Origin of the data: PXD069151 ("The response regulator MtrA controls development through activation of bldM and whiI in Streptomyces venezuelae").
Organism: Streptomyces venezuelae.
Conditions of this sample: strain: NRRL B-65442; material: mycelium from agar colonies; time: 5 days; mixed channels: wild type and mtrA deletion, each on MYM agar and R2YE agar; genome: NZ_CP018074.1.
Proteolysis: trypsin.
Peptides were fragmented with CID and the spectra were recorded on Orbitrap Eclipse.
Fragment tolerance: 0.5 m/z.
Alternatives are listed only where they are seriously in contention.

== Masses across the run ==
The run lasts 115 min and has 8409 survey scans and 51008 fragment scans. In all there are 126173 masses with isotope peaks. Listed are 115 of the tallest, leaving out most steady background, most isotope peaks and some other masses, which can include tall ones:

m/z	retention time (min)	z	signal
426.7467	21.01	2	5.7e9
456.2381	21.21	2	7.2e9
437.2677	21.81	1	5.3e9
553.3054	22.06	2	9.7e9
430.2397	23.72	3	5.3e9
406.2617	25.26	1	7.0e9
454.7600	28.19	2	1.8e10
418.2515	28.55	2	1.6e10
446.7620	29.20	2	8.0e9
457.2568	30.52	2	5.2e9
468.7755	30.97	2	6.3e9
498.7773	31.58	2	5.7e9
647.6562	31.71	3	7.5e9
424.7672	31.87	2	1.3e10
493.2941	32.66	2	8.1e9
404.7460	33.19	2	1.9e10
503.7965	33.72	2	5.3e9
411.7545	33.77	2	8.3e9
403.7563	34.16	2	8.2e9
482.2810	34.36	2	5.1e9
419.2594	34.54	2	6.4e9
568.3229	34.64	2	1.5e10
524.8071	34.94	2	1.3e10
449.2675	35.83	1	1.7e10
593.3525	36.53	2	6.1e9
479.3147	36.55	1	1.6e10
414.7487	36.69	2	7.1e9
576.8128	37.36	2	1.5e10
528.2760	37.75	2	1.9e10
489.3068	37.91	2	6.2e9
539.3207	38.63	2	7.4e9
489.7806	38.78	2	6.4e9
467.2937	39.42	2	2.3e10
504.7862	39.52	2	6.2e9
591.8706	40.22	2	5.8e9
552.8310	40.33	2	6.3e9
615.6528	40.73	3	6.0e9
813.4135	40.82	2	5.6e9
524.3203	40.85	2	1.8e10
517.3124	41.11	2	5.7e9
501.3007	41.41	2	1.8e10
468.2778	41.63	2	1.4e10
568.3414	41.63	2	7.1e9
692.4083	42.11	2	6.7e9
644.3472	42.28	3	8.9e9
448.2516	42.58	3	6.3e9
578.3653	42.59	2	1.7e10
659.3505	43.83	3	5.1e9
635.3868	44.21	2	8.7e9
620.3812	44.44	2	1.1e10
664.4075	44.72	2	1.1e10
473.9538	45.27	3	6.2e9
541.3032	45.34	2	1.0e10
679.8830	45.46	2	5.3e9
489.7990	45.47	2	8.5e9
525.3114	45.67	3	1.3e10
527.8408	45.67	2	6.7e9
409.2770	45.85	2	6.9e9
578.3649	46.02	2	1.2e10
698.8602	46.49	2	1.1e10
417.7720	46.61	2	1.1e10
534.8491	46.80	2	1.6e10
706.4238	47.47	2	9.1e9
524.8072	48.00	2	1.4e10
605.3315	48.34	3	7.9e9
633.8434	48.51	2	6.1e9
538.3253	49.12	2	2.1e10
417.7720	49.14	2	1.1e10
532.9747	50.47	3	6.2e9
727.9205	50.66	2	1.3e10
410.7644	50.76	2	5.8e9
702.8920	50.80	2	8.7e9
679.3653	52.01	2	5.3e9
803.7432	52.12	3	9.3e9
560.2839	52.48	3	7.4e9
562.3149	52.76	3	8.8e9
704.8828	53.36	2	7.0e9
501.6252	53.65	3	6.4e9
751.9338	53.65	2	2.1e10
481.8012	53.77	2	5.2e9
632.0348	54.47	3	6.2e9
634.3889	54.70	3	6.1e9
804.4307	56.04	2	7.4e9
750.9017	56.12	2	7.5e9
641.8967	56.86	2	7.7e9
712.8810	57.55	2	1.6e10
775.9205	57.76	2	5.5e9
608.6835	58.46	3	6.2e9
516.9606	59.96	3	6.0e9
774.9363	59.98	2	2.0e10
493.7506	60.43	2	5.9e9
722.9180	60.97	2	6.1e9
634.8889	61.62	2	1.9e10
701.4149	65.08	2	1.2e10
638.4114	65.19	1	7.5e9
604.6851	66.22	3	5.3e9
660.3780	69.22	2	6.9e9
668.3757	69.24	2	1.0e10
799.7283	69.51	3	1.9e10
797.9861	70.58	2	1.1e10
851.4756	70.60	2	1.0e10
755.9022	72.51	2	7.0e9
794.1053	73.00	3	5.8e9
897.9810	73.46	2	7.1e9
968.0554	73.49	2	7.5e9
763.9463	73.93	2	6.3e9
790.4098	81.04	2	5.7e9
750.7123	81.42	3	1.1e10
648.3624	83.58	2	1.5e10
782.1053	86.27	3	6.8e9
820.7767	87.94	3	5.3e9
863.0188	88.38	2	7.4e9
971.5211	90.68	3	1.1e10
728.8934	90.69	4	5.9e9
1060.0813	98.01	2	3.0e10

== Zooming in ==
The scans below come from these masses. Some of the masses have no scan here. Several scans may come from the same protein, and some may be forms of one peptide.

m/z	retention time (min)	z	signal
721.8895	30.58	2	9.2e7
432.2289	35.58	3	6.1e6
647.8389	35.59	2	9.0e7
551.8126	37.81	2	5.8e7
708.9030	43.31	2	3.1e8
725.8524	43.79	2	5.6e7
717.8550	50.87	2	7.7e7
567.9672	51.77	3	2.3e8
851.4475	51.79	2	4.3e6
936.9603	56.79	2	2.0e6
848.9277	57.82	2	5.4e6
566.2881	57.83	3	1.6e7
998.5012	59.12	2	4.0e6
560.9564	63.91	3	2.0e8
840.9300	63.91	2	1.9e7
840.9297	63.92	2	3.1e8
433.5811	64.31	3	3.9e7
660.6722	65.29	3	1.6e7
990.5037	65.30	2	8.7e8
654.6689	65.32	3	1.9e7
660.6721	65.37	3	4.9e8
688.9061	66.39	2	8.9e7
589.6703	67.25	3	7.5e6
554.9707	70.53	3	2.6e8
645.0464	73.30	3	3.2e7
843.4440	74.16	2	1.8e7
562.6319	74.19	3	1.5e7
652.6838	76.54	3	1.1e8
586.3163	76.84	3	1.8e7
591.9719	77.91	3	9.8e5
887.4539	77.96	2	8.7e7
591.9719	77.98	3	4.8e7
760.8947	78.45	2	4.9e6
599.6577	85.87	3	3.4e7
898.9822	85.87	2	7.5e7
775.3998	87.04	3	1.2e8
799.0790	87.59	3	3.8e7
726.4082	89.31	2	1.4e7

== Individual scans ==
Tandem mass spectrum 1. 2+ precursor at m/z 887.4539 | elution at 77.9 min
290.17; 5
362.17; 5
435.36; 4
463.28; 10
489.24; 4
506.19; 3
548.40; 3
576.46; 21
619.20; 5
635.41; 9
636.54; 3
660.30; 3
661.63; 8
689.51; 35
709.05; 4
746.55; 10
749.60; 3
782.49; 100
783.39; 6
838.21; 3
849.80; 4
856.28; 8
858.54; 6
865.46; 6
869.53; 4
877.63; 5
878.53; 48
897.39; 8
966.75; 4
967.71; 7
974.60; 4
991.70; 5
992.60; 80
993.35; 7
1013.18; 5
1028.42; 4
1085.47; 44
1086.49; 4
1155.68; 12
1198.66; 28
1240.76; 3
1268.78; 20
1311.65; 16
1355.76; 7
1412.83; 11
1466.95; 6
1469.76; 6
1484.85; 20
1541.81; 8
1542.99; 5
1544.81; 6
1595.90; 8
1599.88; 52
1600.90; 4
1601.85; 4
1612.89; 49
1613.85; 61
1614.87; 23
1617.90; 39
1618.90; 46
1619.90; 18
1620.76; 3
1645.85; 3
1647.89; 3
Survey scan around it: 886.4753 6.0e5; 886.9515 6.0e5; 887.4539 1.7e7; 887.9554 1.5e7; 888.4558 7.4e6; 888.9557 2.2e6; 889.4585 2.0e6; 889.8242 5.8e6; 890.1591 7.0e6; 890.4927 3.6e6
What each peak is: 290.17 = y2, 362.17 = b1, 435.36 = a2, 463.28 = b2, 489.24 = y4-NH3, 506.19 = y4, 548.40 = a3, 576.46 = b3, 661.63 = a4, 689.51 = b4, 746.55 = b5, 782.49 = y6, 783.39 = y6 iso1, 877.63 = b6, 878.53 = precursor-H2O^2, 897.39 = y7, 974.60 = b7-H2O, 992.60 = b7, 1028.42 = y8, 1085.47 = y9, 1086.49 = y9 iso1, 1155.68 = b8, 1198.66 = y10, 1240.76 = a9, 1268.78 = b9, 1311.65 = y11, 1355.76 = b10, 1412.83 = y12, 1466.95 = b11-H2O, 1484.85 = b11, 1599.88 = b12, 1600.90 = b12 iso1
Leading candidate: (tmtpro)-GTLIGMDYLSEDR
Probability: 85%
Next best: (tmtpro)-GTLLGMDYLSEDR [15%]

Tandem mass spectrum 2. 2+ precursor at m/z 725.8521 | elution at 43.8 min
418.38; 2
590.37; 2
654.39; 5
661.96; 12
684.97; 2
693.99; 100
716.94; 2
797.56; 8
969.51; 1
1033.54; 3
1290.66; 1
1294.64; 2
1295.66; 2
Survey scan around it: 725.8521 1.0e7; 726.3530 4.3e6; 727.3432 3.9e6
What each peak is: 418.38 = b1, 716.94 = precursor-H2O^2, 797.56 = b4, 1033.54 = y9
Leading candidate: (tmtpro)-IYTDGGM(ox)M(ox)AR
Probability: 60%
Next best: something unlisted [40%]

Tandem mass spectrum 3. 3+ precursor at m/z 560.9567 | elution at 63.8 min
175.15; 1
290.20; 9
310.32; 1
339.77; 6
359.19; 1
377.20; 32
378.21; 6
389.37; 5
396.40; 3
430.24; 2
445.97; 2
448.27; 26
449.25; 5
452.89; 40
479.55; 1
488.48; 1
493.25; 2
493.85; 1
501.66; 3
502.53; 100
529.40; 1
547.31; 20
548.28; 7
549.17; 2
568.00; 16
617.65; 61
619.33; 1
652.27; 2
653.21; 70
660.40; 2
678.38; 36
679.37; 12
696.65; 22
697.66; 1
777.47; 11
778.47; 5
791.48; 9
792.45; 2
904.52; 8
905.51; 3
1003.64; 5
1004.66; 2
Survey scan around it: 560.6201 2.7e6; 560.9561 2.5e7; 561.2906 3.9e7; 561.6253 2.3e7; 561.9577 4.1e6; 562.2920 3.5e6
What each peak is: 175.15 = y1, 290.20 = y2, 339.77 = y6^2, 377.20 = y3, 378.21 = y3 iso1, 389.37 = y7^2, 396.40 = b5^2, 448.27 = y4, 449.25 = y4 iso1, 452.89 = b6^2, 502.53 = b7^2, 547.31 = y5, 568.00 = b8^2, 617.65 = b9^2, 653.21 = b10^2, 660.40 = y6-H2O, 678.38 = y6, 679.37 = y6 iso1, 696.65 = b11^2, 777.47 = y7, 778.47 = y7 iso1, 791.48 = b5, 792.45 = b5 iso1, 904.52 = b6, 905.51 = b6 iso1, 1003.64 = b7, 1004.66 = b7 iso1
Leading candidate: (tmtpro)-NEAGDLVMVASDR
Probability: 99%

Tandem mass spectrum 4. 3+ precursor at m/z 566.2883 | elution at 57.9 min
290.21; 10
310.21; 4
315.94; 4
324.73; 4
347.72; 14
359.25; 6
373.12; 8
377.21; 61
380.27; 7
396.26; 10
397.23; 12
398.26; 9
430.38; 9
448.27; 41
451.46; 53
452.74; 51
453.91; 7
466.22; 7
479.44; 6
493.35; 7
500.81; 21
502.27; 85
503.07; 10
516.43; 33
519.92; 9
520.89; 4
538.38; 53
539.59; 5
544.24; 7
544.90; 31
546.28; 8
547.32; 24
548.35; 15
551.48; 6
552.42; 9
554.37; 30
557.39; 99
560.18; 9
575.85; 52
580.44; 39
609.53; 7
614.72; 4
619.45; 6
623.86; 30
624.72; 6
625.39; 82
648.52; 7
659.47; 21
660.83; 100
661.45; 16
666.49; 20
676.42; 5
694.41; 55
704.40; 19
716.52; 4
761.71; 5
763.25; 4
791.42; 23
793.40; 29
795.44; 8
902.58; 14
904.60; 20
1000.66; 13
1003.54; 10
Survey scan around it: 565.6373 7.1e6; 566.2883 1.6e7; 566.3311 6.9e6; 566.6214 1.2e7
Relative to scan 3, this peptide measures about 15.99 Da heavier. The peaks in common include scan 3's b6, b6^2, b7, b7^2, y2, y3, y4 and y5. Shifted by that mass, divided by the ion's charge: that scan's b9^2 to 625.39, b10^2 to 660.83, b11^2 to 704.40, y6 to 694.41, y6^2 to 347.72.
What each peak is: 290.21 = y2, 347.72 = y6^2, 359.25 = y3-H2O, 377.21 = y3, 396.26 = b5^2, 397.23 = y7^2, 448.27 = y4, 452.74 = b6^2, 493.35 = b7-H2O^2, 502.27 = b7^2, 547.32 = y5, 619.45 = b3, 625.39 = b9^2, 660.83 = b10^2, 676.42 = b4, 694.41 = y6, 704.40 = b11^2, 791.42 = b5, 793.40 = y7, 904.60 = b6, 1003.54 = b7
Leading candidate: (tmtpro)-NEAGDLVM(ox)VASDR
Probability: 99%

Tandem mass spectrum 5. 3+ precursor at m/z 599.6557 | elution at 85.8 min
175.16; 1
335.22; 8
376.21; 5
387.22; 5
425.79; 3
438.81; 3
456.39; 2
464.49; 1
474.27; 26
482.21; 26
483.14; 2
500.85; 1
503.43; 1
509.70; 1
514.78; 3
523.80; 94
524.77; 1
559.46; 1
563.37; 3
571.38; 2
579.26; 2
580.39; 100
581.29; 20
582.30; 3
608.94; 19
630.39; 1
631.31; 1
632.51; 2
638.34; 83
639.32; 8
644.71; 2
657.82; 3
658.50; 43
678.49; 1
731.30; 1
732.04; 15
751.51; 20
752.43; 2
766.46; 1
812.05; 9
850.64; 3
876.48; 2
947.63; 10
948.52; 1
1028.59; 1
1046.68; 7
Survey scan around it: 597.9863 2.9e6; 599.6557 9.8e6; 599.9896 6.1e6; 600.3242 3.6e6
What each peak is: 335.22 = y2, 425.79 = y7^2, 438.81 = b5^2, 474.27 = b6^2, 482.21 = y3, 483.14 = y3 iso1, 514.78 = b7-H2O^2, 523.80 = b7^2, 563.37 = y4-H2O, 580.39 = b8^2, 608.94 = b9^2, 638.34 = y5, 639.32 = y5 iso1, 658.50 = b10^2, 732.04 = b11^2, 751.51 = y6, 752.43 = y6 iso1, 812.05 = b12^2, 850.64 = y7, 947.63 = b6, 948.52 = b6 iso1, 1046.68 = b7
Leading candidate: (tmtpro)-VVEEDAVLGVFC(cam)R
Probability: 99%

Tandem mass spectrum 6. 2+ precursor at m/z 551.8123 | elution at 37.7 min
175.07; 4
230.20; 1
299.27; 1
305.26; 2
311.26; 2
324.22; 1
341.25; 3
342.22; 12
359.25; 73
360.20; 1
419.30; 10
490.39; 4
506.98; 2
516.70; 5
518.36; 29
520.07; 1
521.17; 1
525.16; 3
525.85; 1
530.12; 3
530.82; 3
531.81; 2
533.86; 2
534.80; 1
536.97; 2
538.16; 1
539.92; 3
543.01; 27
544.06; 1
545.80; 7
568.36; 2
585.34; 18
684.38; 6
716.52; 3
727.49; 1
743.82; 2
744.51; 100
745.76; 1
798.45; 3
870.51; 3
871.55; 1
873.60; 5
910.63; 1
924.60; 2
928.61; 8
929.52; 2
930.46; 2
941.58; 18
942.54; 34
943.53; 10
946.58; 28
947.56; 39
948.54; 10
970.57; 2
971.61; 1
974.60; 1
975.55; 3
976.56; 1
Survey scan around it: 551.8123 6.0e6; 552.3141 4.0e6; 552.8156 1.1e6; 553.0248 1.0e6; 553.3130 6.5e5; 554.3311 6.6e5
What each peak is: 175.07 = y1, 341.25 = y3-H2O, 342.22 = y3-NH3, 359.25 = y3, 360.20 = y3 iso1, 419.30 = b1, 490.39 = a2, 518.36 = b2, 543.01 = precursor-H2O^2, 568.36 = y5-NH3, 585.34 = y5, 684.38 = y6, 716.52 = a4, 744.51 = b4, 928.61 = b6, 929.52 = b6 iso1
Leading candidate: (tmtpro)-NVPEPSR
Probability: 85%
Next best: something unlisted [15%]

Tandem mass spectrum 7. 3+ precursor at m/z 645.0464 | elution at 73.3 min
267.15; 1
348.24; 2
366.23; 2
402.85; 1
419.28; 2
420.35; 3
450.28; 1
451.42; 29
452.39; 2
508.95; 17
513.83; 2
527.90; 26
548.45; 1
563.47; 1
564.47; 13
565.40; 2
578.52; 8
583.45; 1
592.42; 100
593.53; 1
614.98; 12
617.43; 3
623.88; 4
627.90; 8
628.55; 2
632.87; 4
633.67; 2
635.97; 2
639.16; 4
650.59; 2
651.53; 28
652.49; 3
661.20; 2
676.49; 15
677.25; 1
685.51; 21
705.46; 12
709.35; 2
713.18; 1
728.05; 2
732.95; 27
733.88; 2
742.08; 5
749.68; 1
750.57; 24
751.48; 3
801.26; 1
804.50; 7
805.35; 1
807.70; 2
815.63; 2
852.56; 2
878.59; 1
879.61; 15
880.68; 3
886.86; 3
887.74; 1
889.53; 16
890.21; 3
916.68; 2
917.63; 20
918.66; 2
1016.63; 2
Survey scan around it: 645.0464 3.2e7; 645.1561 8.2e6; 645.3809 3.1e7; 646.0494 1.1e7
What each peak is: 451.42 = y1, 452.39 = y1 iso1, 508.95 = y6^2, 527.90 = b7^2, 564.47 = y2, 565.40 = y2 iso1, 592.42 = b8^2, 614.98 = y8^2, 632.87 = b9-H2O^2, 639.16 = precursor-H2O^3, 651.53 = y3, 652.49 = y3 iso1, 676.49 = b10-H2O^2, 685.51 = b10^2, 705.46 = b4, 732.95 = b11-H2O^2, 750.57 = y4, 751.48 = y4 iso1, 804.50 = b5, 805.35 = b5 iso1, 879.61 = y5, 880.68 = y5 iso1, 917.63 = b6, 918.66 = b6 iso1, 1016.63 = y6
Leading candidate: (tmtpro)-EGVDVLHEVSLK(tmtpro)
Probability: 99%

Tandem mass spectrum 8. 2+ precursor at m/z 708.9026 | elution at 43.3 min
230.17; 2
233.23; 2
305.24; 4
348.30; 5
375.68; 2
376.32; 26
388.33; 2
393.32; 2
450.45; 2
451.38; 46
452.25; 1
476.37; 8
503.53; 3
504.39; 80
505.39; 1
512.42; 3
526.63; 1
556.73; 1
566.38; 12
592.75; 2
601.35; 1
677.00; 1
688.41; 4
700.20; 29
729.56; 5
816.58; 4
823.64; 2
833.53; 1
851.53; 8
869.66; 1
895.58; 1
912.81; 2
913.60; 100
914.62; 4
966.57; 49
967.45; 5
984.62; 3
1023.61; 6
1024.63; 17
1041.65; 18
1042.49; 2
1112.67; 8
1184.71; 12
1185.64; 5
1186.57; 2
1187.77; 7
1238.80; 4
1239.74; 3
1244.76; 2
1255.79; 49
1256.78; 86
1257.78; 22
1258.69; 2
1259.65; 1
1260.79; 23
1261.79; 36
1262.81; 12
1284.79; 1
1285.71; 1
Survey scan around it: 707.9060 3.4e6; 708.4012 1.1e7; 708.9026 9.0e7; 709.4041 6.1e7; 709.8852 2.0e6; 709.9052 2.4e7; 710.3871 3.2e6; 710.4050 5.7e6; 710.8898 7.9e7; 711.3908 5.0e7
What each peak is: 348.30 = a1, 376.32 = b1, 451.38 = y1, 452.25 = y1 iso1, 476.37 = a2, 504.39 = b2, 505.39 = b2 iso1, 512.42 = y6-H2O^2, 566.38 = y2, 688.41 = b4, 700.20 = precursor-H2O^2, 729.56 = y3, 816.58 = y4, 833.53 = b5-H2O, 851.53 = b5, 895.58 = y5-H2O, 913.60 = y5, 914.62 = y5 iso1, 966.57 = b6, 967.45 = b6 iso1, 1023.61 = y6-H2O, 1024.63 = y6-NH3, 1041.65 = y6, 1042.49 = y6 iso1
Leading candidate: (tmtpro)-AQPSYDK(tmtpro)
Probability: 95%

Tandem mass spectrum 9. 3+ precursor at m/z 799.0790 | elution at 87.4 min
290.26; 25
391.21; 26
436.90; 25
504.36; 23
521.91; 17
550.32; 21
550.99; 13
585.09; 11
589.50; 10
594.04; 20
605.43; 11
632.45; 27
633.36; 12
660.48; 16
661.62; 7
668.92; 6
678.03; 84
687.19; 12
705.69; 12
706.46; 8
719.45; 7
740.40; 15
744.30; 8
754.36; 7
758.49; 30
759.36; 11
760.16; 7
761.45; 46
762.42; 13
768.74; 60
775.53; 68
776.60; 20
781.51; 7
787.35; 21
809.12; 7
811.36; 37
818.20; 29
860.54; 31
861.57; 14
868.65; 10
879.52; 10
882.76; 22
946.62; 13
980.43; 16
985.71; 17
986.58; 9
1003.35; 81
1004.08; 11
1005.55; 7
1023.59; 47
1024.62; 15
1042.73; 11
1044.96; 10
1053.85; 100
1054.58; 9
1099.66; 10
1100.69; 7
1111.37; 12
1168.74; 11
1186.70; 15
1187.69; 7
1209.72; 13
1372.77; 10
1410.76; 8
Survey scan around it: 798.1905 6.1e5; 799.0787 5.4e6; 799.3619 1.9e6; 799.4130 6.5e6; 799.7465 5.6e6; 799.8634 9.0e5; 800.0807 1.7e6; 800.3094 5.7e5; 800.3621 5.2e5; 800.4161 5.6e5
What each peak is: 290.26 = y2, 391.21 = y3, 504.36 = y4, 521.91 = b8^2, 550.32 = b9^2, 585.09 = b10-H2O^2, 589.50 = b3, 594.04 = b10^2, 605.43 = y9^2, 632.45 = y5, 633.36 = y5 iso1, 660.48 = b4, 661.62 = b4 iso1, 687.19 = b11^2, 758.49 = b5-NH3, 759.36 = b5-NH3 iso1, 761.45 = y6, 768.74 = b12^2, 775.53 = b5, 776.60 = b5 iso1, 809.12 = b13-H2O^2, 811.36 = y14^2, 818.20 = b13^2, 860.54 = y7, 861.57 = y7 iso1, 868.65 = y15^2, 882.76 = b14^2, 946.62 = b15^2, 985.71 = b7, 986.58 = b7 iso1, 1003.35 = b16^2, 1005.55 = y8-H2O, 1023.59 = y8, 1042.73 = b8, 1053.85 = b17^2, 1099.66 = b9, 1100.69 = b9 iso1, 1111.37 = b18^2, 1168.74 = b10-H2O, 1186.70 = b10, 1187.69 = b10 iso1, 1209.72 = y9, 1372.77 = b11, 1410.76 = y12
Leading candidate: (tmtpro)-ANVADPLGGSWYVEQLTDR
Probability: 99%

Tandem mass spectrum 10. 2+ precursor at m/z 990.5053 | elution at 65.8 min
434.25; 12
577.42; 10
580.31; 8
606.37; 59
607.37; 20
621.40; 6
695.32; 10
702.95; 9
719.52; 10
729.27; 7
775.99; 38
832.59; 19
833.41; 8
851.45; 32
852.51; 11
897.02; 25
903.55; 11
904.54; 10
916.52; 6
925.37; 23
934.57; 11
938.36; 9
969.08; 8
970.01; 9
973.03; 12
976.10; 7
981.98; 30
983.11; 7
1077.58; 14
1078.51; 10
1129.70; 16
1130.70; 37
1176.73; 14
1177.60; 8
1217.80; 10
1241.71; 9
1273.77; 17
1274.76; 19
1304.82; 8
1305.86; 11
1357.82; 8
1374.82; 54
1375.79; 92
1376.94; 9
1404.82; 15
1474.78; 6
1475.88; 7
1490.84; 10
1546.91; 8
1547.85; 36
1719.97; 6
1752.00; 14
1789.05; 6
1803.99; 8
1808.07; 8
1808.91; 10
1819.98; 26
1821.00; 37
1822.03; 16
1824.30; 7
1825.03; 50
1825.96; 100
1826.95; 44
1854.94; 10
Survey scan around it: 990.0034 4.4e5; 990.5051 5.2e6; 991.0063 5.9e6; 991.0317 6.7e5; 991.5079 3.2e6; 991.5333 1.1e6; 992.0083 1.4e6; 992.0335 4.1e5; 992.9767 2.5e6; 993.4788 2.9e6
What each peak is: 434.25 = b1, 577.42 = y5, 606.37 = b3, 607.37 = b3 iso1, 851.45 = b6, 852.51 = b6 iso1, 903.55 = y8, 981.98 = precursor-H2O^2, 1077.58 = b8, 1078.51 = b8 iso1, 1129.70 = y10, 1176.73 = b9, 1177.60 = b9 iso1, 1273.77 = y12, 1304.82 = b10, 1357.82 = y13-NH3, 1374.82 = y13, 1375.79 = a11, 1474.78 = b12, 1546.91 = y15, 1789.05 = b15-NH3
Leading candidate: (tmtpro)-EGDTGSPEVQVAMLSR
Probability: 99%

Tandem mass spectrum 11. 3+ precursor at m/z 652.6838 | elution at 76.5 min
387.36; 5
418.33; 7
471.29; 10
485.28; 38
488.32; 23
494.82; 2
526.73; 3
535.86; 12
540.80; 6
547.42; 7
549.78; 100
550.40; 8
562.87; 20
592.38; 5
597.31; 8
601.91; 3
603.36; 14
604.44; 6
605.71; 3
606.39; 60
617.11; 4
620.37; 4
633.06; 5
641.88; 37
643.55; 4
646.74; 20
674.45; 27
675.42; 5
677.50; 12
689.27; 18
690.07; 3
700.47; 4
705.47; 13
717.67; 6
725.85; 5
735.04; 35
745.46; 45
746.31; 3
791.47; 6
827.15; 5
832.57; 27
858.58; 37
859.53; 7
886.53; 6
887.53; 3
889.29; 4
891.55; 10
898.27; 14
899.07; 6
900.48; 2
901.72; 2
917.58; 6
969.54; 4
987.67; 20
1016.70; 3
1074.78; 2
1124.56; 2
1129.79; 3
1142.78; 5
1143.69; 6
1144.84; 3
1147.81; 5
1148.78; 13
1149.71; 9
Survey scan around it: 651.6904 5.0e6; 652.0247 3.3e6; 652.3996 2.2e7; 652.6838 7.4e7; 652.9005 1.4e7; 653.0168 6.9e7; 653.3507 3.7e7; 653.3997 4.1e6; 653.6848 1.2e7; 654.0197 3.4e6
What each peak is: 418.33 = b1, 485.28 = b6^2 or y9-H2O^2, 547.42 = b2, 549.78 = b7^2, 562.87 = y10^2, 603.36 = y5, 606.39 = b8^2, 620.37 = y11^2, 641.88 = b9^2, 646.74 = precursor-H2O^3, 674.45 = y6, 675.42 = y6 iso1, 705.47 = y13^2, 717.67 = b4, 745.46 = y7, 746.31 = y7 iso1, 827.15 = b13^2, 832.57 = b5, 858.58 = y8, 859.53 = y8 iso1, 891.55 = b14^2, 987.67 = y9, 1124.56 = y10
Leading candidate: (tmtpro)-IEGLDHELAAELGER
Probability: 99%

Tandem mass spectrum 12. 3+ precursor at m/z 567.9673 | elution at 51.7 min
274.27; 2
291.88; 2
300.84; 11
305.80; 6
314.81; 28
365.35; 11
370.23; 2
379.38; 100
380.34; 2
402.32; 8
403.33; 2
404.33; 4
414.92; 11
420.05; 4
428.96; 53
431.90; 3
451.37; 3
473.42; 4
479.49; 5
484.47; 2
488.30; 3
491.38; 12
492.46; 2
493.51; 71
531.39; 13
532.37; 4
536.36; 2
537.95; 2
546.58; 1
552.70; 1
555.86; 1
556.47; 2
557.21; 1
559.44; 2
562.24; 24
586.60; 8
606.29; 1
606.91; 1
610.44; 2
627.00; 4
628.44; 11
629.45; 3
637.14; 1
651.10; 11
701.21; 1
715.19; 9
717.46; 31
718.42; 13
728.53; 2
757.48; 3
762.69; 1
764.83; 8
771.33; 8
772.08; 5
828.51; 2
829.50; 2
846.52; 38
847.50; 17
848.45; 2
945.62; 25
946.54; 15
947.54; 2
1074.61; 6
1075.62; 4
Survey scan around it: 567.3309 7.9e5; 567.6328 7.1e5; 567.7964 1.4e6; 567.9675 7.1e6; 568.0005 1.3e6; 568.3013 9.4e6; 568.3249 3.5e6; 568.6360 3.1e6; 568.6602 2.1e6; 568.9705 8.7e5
What each peak is: 274.27 = y2, 314.81 = b3^2, 379.38 = b4^2, 402.32 = y3, 403.33 = y3 iso1, 404.33 = b1, 414.92 = y6-H2O^2, 428.96 = b5^2, 491.38 = b2, 492.46 = b2 iso1, 493.51 = b6^2, 531.39 = y4, 532.37 = y4 iso1, 562.24 = precursor-H2O^3, 586.60 = b7^2, 628.44 = b3, 629.45 = b3 iso1, 651.10 = b8^2, 715.19 = b9^2, 717.46 = y5, 718.42 = y5 iso1, 757.48 = b4, 828.51 = y6-H2O, 846.52 = y6, 847.50 = y6 iso1, 945.62 = y7, 946.54 = y7 iso1, 1074.61 = y8, 1075.62 = y8 iso1
Leading candidate: (tmtpro)-VSHEVEWEQVR
Probability: 99%

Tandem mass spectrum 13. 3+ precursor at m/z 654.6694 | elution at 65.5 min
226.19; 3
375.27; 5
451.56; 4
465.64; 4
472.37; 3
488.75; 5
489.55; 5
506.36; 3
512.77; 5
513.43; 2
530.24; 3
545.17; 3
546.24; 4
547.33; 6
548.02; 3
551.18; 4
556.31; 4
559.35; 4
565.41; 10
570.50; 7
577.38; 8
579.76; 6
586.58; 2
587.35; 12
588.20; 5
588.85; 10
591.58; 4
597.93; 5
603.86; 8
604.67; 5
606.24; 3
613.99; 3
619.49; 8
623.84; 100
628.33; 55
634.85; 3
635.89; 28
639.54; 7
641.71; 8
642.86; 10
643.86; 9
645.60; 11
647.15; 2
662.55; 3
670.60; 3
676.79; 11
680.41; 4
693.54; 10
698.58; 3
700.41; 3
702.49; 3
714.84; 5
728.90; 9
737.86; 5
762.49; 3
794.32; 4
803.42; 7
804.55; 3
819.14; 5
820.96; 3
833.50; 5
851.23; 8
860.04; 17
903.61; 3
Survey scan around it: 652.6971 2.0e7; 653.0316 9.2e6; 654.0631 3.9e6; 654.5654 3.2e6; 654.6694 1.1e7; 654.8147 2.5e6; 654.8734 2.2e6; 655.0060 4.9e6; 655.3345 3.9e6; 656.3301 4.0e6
What each peak is: 375.27 = y3, 506.36 = y4, 559.35 = y5-H2O, 565.41 = y10^2, 577.38 = y5, 606.24 = b3, 619.49 = y12-H2O^2, 628.33 = y12^2, 693.54 = b11^2, 728.90 = b12^2, 833.50 = b6, 903.61 = y8
Leading candidate: (tmtpro)-EGDTGS(-h2o)PEVQVAMLSR
Probability: 30%
Next best: (tmtpro)-EGD(-h2o)TGSPEVQVAMLSR [20%]; (tmtpro)-EGDT(-h2o)GSPEVQVAMLSR [15%]; (tmtpro)-E(-h2o)GDTGSPEVQVAMLSR [15%]; something unlisted [20%]

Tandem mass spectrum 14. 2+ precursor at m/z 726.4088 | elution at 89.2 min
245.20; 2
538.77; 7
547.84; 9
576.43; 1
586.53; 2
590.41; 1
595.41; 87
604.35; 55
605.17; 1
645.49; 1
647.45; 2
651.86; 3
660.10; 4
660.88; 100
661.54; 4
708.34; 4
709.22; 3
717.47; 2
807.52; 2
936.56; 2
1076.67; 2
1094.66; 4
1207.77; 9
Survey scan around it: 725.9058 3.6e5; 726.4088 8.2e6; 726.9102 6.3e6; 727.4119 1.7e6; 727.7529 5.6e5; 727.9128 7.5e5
What each peak is: 245.20 = y2, 547.84 = b8^2, 576.43 = b3, 645.49 = y6, 647.45 = b4, 807.52 = b5, 936.56 = b6, 1076.67 = b8-H2O, 1094.66 = b8, 1207.77 = b9
Leading candidate: (tmtpro)-SLAAC(cam)EGTILL
Probability: 90%

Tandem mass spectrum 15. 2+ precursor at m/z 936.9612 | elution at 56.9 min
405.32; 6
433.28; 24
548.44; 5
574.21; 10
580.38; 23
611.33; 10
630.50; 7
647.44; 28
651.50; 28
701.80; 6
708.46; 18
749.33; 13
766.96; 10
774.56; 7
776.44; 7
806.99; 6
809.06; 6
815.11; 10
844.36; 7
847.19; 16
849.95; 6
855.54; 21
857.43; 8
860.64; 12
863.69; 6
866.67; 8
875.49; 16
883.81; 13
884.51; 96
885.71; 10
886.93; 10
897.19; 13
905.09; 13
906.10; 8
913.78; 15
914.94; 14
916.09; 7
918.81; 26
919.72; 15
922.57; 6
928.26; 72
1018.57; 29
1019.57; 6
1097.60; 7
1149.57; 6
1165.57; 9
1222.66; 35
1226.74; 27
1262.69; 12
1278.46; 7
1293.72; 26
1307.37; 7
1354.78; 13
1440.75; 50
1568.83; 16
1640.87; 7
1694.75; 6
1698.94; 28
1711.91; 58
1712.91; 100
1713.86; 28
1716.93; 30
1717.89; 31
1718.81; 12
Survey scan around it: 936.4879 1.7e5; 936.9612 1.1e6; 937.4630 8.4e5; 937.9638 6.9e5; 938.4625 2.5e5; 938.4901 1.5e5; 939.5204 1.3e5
What each peak is: 405.32 = a1, 433.28 = b1, 580.38 = b2, 630.50 = y5-NH3, 647.44 = y5, 651.50 = b3, 708.46 = b4, 776.44 = y6, 855.54 = b5, 884.51 = a6, 928.26 = precursor-H2O^2, 1018.57 = y9, 1019.57 = y9 iso1, 1097.60 = b8, 1165.57 = y10, 1222.66 = y11, 1226.74 = b9, 1293.72 = y12, 1354.78 = b10, 1440.75 = y13, 1698.94 = b13
Leading candidate: (tmtpro)-QFAGFGNAEQTNER
Probability: 99%

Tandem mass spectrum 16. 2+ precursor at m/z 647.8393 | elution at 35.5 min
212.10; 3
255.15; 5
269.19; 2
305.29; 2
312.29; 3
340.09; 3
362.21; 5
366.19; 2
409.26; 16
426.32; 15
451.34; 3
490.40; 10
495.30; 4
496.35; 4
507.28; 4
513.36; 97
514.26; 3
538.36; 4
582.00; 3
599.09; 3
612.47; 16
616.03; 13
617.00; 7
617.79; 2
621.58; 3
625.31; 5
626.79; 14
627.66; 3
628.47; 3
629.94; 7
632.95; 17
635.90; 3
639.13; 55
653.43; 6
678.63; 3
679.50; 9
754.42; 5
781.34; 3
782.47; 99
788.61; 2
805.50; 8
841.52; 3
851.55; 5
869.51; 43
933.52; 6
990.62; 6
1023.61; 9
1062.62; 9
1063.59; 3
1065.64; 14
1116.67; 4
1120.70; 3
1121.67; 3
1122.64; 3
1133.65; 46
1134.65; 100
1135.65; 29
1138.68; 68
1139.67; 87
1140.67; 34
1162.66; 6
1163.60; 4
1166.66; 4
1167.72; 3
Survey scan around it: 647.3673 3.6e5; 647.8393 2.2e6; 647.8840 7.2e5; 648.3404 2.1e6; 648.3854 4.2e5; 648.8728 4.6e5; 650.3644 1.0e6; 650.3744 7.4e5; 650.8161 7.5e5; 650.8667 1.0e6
What each peak is: 255.15 = y2-NH3, 312.29 = y3-NH3, 362.21 = b1, 409.26 = y4-NH3, 426.32 = y4, 490.40 = b2, 495.30 = y5-H2O, 496.35 = y5-NH3, 513.36 = y5, 514.26 = y5 iso1, 639.13 = precursor-H2O^2, 653.43 = b3, 782.47 = b4, 805.50 = y7, 841.52 = a5, 851.55 = b5-H2O, 869.51 = b5, 933.52 = y8, 1023.61 = b7, 1120.70 = b8, 1121.67 = b8 iso1
Leading candidate: (tmtpro)-GQYESPGPR
Probability: 99%

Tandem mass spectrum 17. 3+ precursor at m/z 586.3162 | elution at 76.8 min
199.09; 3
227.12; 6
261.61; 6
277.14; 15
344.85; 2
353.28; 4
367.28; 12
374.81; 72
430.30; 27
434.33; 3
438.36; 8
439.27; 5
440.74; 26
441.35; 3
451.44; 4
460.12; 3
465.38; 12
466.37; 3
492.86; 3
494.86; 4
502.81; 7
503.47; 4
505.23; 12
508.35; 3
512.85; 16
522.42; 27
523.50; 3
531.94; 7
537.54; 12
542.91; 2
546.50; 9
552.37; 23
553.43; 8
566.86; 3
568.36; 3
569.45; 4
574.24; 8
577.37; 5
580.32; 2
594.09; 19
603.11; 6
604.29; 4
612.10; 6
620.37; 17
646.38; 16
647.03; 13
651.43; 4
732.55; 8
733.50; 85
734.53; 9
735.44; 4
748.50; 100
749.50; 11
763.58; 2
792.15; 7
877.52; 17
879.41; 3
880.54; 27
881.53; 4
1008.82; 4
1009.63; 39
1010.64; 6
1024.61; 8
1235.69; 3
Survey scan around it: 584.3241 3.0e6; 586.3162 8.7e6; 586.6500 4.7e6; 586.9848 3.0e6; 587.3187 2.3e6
What each peak is: 367.28 = b3^2, 374.81 = y6^2, 430.30 = y7-H2O^2, 434.33 = b1, 440.74 = b4^2, 505.23 = b5^2 or y4-NH3, 512.85 = y8^2, 522.42 = y4, 523.50 = y4 iso1, 569.45 = y9^2, 620.37 = b2, 651.43 = y5, 733.50 = b3, 734.53 = b3 iso1, 748.50 = y6, 749.50 = y6 iso1, 792.15 = b10^2, 877.52 = y7, 880.54 = b4, 881.53 = b4 iso1, 1009.63 = b5, 1010.64 = b5 iso1, 1024.61 = y8, 1235.69 = b7
Leading candidate: (tmtpro)-EWLFEPEPHLR
Probability: 99%

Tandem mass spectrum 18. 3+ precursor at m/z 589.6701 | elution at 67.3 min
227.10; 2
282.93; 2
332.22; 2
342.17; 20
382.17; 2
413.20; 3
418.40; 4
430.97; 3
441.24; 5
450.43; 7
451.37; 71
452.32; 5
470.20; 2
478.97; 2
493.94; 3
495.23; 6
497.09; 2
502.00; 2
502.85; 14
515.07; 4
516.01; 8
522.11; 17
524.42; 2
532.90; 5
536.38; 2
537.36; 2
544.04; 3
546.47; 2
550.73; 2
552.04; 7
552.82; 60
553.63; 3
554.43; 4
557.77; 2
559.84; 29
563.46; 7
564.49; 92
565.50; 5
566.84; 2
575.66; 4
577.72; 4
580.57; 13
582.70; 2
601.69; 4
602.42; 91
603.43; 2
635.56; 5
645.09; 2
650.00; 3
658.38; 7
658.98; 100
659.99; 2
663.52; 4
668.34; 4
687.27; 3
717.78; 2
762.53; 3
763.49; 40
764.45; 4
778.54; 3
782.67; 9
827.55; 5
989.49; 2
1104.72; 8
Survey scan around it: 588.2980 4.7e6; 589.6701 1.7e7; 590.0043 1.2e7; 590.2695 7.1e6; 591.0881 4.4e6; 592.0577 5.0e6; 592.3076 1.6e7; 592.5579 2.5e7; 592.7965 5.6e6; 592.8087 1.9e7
What each peak is: 418.40 = b1, 430.97 = b5^2, 451.37 = y1, 452.32 = y1 iso1, 502.85 = y6^2, 546.47 = y2-H2O, 552.82 = b7^2, 564.49 = y2, 565.50 = y2 iso1, 602.42 = b8^2, 635.56 = b3, 650.00 = b9-H2O^2, 658.98 = b9^2, 663.52 = y3, 763.49 = b4, 764.45 = b4 iso1, 778.54 = y4, 1104.72 = b7
Leading candidate: (tmtpro)-IGC(cam)QPEDVLK(tmtpro)
Probability: 99%

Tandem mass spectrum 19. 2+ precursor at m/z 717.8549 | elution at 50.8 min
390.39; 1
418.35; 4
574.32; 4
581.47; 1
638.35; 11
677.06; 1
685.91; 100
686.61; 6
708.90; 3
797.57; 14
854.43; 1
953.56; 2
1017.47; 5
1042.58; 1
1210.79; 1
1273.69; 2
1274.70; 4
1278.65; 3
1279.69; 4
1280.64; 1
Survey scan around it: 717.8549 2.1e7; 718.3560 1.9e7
What each peak is: 390.39 = a1, 418.35 = b1, 581.47 = b2, 638.35 = y6, 708.90 = precursor-H2O^2, 797.57 = b4, 1017.47 = y9, 1042.58 = b7
Leading candidate: (tmtpro)-IYTDGGMM(ox)AR
Probability: 90%
Next best: (tmtpro)-IYTDGGM(ox)MAR [10%]

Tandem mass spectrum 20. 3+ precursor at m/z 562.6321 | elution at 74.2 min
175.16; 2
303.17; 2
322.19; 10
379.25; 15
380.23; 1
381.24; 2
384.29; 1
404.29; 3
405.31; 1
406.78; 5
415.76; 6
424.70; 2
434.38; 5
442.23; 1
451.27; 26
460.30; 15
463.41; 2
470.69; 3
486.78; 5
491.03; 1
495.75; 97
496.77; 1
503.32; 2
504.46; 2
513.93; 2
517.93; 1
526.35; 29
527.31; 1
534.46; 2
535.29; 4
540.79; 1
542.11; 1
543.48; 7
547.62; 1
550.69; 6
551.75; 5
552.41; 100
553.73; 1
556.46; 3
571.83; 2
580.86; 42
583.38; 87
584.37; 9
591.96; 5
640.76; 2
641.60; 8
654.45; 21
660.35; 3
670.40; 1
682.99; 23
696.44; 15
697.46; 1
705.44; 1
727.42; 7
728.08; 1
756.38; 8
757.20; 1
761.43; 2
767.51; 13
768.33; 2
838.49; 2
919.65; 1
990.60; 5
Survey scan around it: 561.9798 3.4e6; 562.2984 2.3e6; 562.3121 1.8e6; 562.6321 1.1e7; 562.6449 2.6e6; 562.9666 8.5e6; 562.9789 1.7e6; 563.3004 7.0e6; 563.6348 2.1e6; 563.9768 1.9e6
What each peak is: 322.19 = y2, 379.25 = y3, 380.23 = y3 iso1, 434.38 = b1, 451.27 = b6-H2O^2, 460.30 = b6^2, 463.41 = y9^2, 486.78 = b7-H2O^2, 495.75 = b7^2, 503.32 = a2, 513.93 = y10^2, 526.35 = y4, 527.31 = y4 iso1, 543.48 = b8-H2O^2, 552.41 = b8^2, 580.86 = b9^2, 583.38 = y5, 584.37 = y5 iso1, 654.45 = b10^2, 660.35 = b3, 682.99 = b11^2, 696.44 = y6, 697.46 = y6 iso1, 756.38 = b12^2, 761.43 = b4, 767.51 = y7, 768.33 = y7 iso1, 838.49 = y8, 990.60 = b7
Leading candidate: (tmtpro)-EPETSAALGFGFR
Probability: 99%

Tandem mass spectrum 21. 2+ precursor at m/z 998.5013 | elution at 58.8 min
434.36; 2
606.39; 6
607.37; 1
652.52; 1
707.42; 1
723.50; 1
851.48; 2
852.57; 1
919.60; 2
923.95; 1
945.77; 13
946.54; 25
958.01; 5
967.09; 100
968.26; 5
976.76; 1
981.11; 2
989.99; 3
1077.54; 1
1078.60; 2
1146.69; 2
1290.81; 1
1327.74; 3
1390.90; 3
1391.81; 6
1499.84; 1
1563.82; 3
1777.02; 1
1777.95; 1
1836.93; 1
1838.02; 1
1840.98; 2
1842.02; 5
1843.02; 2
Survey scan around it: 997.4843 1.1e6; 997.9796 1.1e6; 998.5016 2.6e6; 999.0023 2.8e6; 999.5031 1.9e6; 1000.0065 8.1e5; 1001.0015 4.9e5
Against scan 10, this peptide measures about 15.99 Da heavier. Shared peaks include scan 10's b1, b3, b6 and b8. Moved by the same mass: scan 10's y13 to 1390.90.
What each peak is: 434.36 = b1, 606.39 = b3, 607.37 = b3 iso1, 707.42 = b4, 851.48 = b6, 852.57 = b6 iso1, 1077.54 = b8, 1390.90 = y13
Leading candidate: (tmtpro)-EGDTGSPEVQVAM(ox)LSR
Probability: 90%

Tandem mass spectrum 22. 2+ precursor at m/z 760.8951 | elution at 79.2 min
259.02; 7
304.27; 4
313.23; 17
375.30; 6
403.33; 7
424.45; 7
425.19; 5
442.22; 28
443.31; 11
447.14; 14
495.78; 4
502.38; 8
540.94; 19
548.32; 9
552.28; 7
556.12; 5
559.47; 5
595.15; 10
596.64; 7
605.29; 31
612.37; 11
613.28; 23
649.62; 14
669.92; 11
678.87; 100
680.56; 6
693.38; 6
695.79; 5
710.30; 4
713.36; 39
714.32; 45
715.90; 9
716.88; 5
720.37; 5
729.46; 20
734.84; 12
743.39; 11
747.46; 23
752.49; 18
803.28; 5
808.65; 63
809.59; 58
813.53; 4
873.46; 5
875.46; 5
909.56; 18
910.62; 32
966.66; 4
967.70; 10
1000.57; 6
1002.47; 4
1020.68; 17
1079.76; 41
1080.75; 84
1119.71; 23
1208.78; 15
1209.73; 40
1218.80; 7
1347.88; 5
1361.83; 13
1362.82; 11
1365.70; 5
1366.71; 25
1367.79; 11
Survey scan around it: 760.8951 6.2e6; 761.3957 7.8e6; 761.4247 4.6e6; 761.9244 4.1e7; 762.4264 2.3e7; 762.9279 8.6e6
What each peak is: none made
Leading candidate: unknown

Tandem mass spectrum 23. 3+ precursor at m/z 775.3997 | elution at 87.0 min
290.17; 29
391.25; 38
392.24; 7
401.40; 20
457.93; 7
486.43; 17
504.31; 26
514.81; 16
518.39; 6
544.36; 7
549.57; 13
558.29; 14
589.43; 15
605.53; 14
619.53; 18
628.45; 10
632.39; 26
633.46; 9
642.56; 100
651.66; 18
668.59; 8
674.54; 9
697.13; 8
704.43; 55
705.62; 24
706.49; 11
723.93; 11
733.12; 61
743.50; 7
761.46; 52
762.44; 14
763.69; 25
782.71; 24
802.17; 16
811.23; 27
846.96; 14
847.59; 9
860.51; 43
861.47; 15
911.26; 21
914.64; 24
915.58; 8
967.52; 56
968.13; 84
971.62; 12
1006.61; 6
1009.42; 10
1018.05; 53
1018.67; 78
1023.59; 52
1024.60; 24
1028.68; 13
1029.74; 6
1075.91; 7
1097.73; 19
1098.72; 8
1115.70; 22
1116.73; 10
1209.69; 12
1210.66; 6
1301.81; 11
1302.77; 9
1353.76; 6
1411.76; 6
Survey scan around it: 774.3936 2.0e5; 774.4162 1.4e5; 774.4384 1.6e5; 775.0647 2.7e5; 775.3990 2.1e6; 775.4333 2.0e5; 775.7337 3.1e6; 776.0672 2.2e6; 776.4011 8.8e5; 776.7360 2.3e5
Relative to scan 9, the neutral mass is about 71.04 Da lighter. Shared peaks include that scan's y4, y5, y6, y7, y8, y9, y9^2 and y14^2. Shifted by that mass: scan 9's b3 to 518.39 (b2 here), b4 to 589.43 (b3 here), b5 to 704.43 (b4 here), b7 to 914.64 (b6 here), b8 to 971.62 (b7 here).
What each peak is: 290.17 = y2, 391.25 = y3, 392.24 = y3 iso1, 401.40 = b5^2, 457.93 = b6^2, 504.31 = y4, 518.39 = b2, 549.57 = b9-H2O^2, 558.29 = b9^2, 589.43 = b3, 605.53 = y9^2, 632.39 = y5, 633.46 = y5 iso1, 642.56 = b10-H2O^2, 651.66 = b10^2, 668.59 = y11-H2O^2, 704.43 = b4, 705.62 = b4 iso1, 723.93 = b11-H2O^2, 733.12 = b11^2, 743.50 = y6-H2O, 761.46 = y6, 782.71 = b12^2, 802.17 = y14-H2O^2, 811.23 = y14^2, 846.96 = b13^2, 860.51 = y7, 861.47 = y7 iso1, 911.26 = b14^2, 914.64 = b6, 915.58 = b6 iso1, 967.52 = b15^2, 971.62 = b7, 1006.61 = y8-NH3, 1018.05 = b16^2, 1023.59 = y8, 1024.60 = y8 iso1, 1028.68 = b8, 1029.74 = b8 iso1, 1075.91 = b17^2, 1115.70 = b9, 1116.73 = b9 iso1, 1209.69 = y9, 1210.66 = y9 iso1, 1301.81 = b10, 1302.77 = b10 iso1, 1353.76 = y11
Leading candidate: (tmtpro)-NVADPLGGSWYVEQLTDR
Probability: 99%

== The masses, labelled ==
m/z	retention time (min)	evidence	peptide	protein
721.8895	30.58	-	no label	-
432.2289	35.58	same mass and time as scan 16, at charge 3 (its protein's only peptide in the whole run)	(tmtpro)-GQYESPGPR	Alpha/beta hydrolase (A0A5P2D7I1) (rests on one peptide)
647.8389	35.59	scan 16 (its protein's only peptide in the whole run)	(tmtpro)-GQYESPGPR	Alpha/beta hydrolase (A0A5P2D7I1) (rests on one peptide)
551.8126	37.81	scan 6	(tmtpro)-NVPEPSR	lepA
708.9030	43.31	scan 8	(tmtpro)-AQPSYDK(tmtpro)	purC
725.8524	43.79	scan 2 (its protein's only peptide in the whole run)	(tmtpro)-IYTDGGM(ox)M(ox)AR (uncertain)	Amidohydrolase (A0A5P2B3L2), if the peptide is right (rests on one peptide)
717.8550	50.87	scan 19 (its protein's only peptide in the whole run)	(tmtpro)-IYTDGGMM(ox)AR (site uncertain)	Amidohydrolase (A0A5P2B3L2) (rests on one peptide)
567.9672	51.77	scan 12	(tmtpro)-VSHEVEWEQVR	Methylmalonyl-CoA mutase (A0A5P2ASB0)
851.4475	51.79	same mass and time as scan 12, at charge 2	(tmtpro)-VSHEVEWEQVR	Methylmalonyl-CoA mutase (A0A5P2ASB0)
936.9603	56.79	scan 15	(tmtpro)-QFAGFGNAEQTNER	Methylmalonyl-CoA mutase (A0A5P2ASB0)
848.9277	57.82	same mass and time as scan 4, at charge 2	(tmtpro)-NEAGDLVM(ox)VASDR	purC
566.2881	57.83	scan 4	(tmtpro)-NEAGDLVM(ox)VASDR	purC
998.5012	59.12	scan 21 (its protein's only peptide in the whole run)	(tmtpro)-EGDTGSPEVQVAM(ox)LSR	rpsO (rests on one peptide)
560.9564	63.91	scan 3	(tmtpro)-NEAGDLVMVASDR	purC
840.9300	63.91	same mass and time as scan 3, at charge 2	(tmtpro)-NEAGDLVMVASDR	purC
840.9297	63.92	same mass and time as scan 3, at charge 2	(tmtpro)-NEAGDLVMVASDR	purC
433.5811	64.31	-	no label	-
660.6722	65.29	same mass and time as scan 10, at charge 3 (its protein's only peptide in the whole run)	(tmtpro)-EGDTGSPEVQVAMLSR	rpsO (rests on one peptide)
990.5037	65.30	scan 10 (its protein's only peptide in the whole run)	(tmtpro)-EGDTGSPEVQVAMLSR	rpsO (rests on one peptide)
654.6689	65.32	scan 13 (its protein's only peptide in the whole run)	(tmtpro)-EGDTGS(-h2o)PEVQVAMLSR (only a guess)	rpsO, if the peptide is right (rests on one peptide)
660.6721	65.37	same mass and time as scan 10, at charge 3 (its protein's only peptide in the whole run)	(tmtpro)-EGDTGSPEVQVAMLSR	rpsO (rests on one peptide)
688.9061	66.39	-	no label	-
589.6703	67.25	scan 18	(tmtpro)-IGC(cam)QPEDVLK(tmtpro)	lepA
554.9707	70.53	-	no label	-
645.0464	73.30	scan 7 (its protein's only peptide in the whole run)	(tmtpro)-EGVDVLHEVSLK(tmtpro)	Multidrug ABC transporter ATP-binding protein (A0A5P2AZW8) (rests on one peptide)
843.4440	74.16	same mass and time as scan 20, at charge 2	(tmtpro)-EPETSAALGFGFR	lepA
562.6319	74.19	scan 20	(tmtpro)-EPETSAALGFGFR	lepA
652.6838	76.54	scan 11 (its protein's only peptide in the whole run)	(tmtpro)-IEGLDHELAAELGER	YdbS-like PH domain-containing protein (A0A5P2B3F5) (rests on one peptide)
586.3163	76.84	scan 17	(tmtpro)-EWLFEPEPHLR	Methylmalonyl-CoA mutase (A0A5P2ASB0)
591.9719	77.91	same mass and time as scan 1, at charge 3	(tmtpro)-GTLIGMDYLSEDR	lepA
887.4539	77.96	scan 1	(tmtpro)-GTLIGMDYLSEDR	lepA
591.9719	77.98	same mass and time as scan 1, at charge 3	(tmtpro)-GTLIGMDYLSEDR	lepA
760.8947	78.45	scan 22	no label	-
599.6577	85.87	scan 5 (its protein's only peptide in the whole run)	(tmtpro)-VVEEDAVLGVFC(cam)R	Crotonase/enoyl-CoA hydratase family protein (A0A5P2D9G0) (rests on one peptide)
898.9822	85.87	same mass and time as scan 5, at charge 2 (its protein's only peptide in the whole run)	(tmtpro)-VVEEDAVLGVFC(cam)R	Crotonase/enoyl-CoA hydratase family protein (A0A5P2D9G0) (rests on one peptide)
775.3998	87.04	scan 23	(tmtpro)-NVADPLGGSWYVEQLTDR	Methylmalonyl-CoA mutase (A0A5P2ASB0)
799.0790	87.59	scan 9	(tmtpro)-ANVADPLGGSWYVEQLTDR	Methylmalonyl-CoA mutase (A0A5P2ASB0)
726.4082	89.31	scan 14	(tmtpro)-SLAAC(cam)EGTILL	lepA

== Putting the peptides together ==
- Scans 1, 6, 14, 18 and 20: 5 peptides of Elongation factor 4 (lepA, A0A5P2AXI7). These scans cover residues 7-13, 110-120, 170-179, 346-358 and 445-457 of its 621 residues.
- Scans 3, 4 and 8: 2 peptides of Phosphoribosylaminoimidazole-succinocarboxamide synthase (purC, A0A5P2ATI8). These scans cover residues 30-42 and 247-253 of its 306 residues.
- Scans 9, 12, 15, 17 and 23: 5 peptides of Methylmalonyl-CoA mutase (DEJ46_12095, A0A5P2ASB0). These scans cover residues 79-92, 200-210, 389-407 and 491-501 of its 566 residues.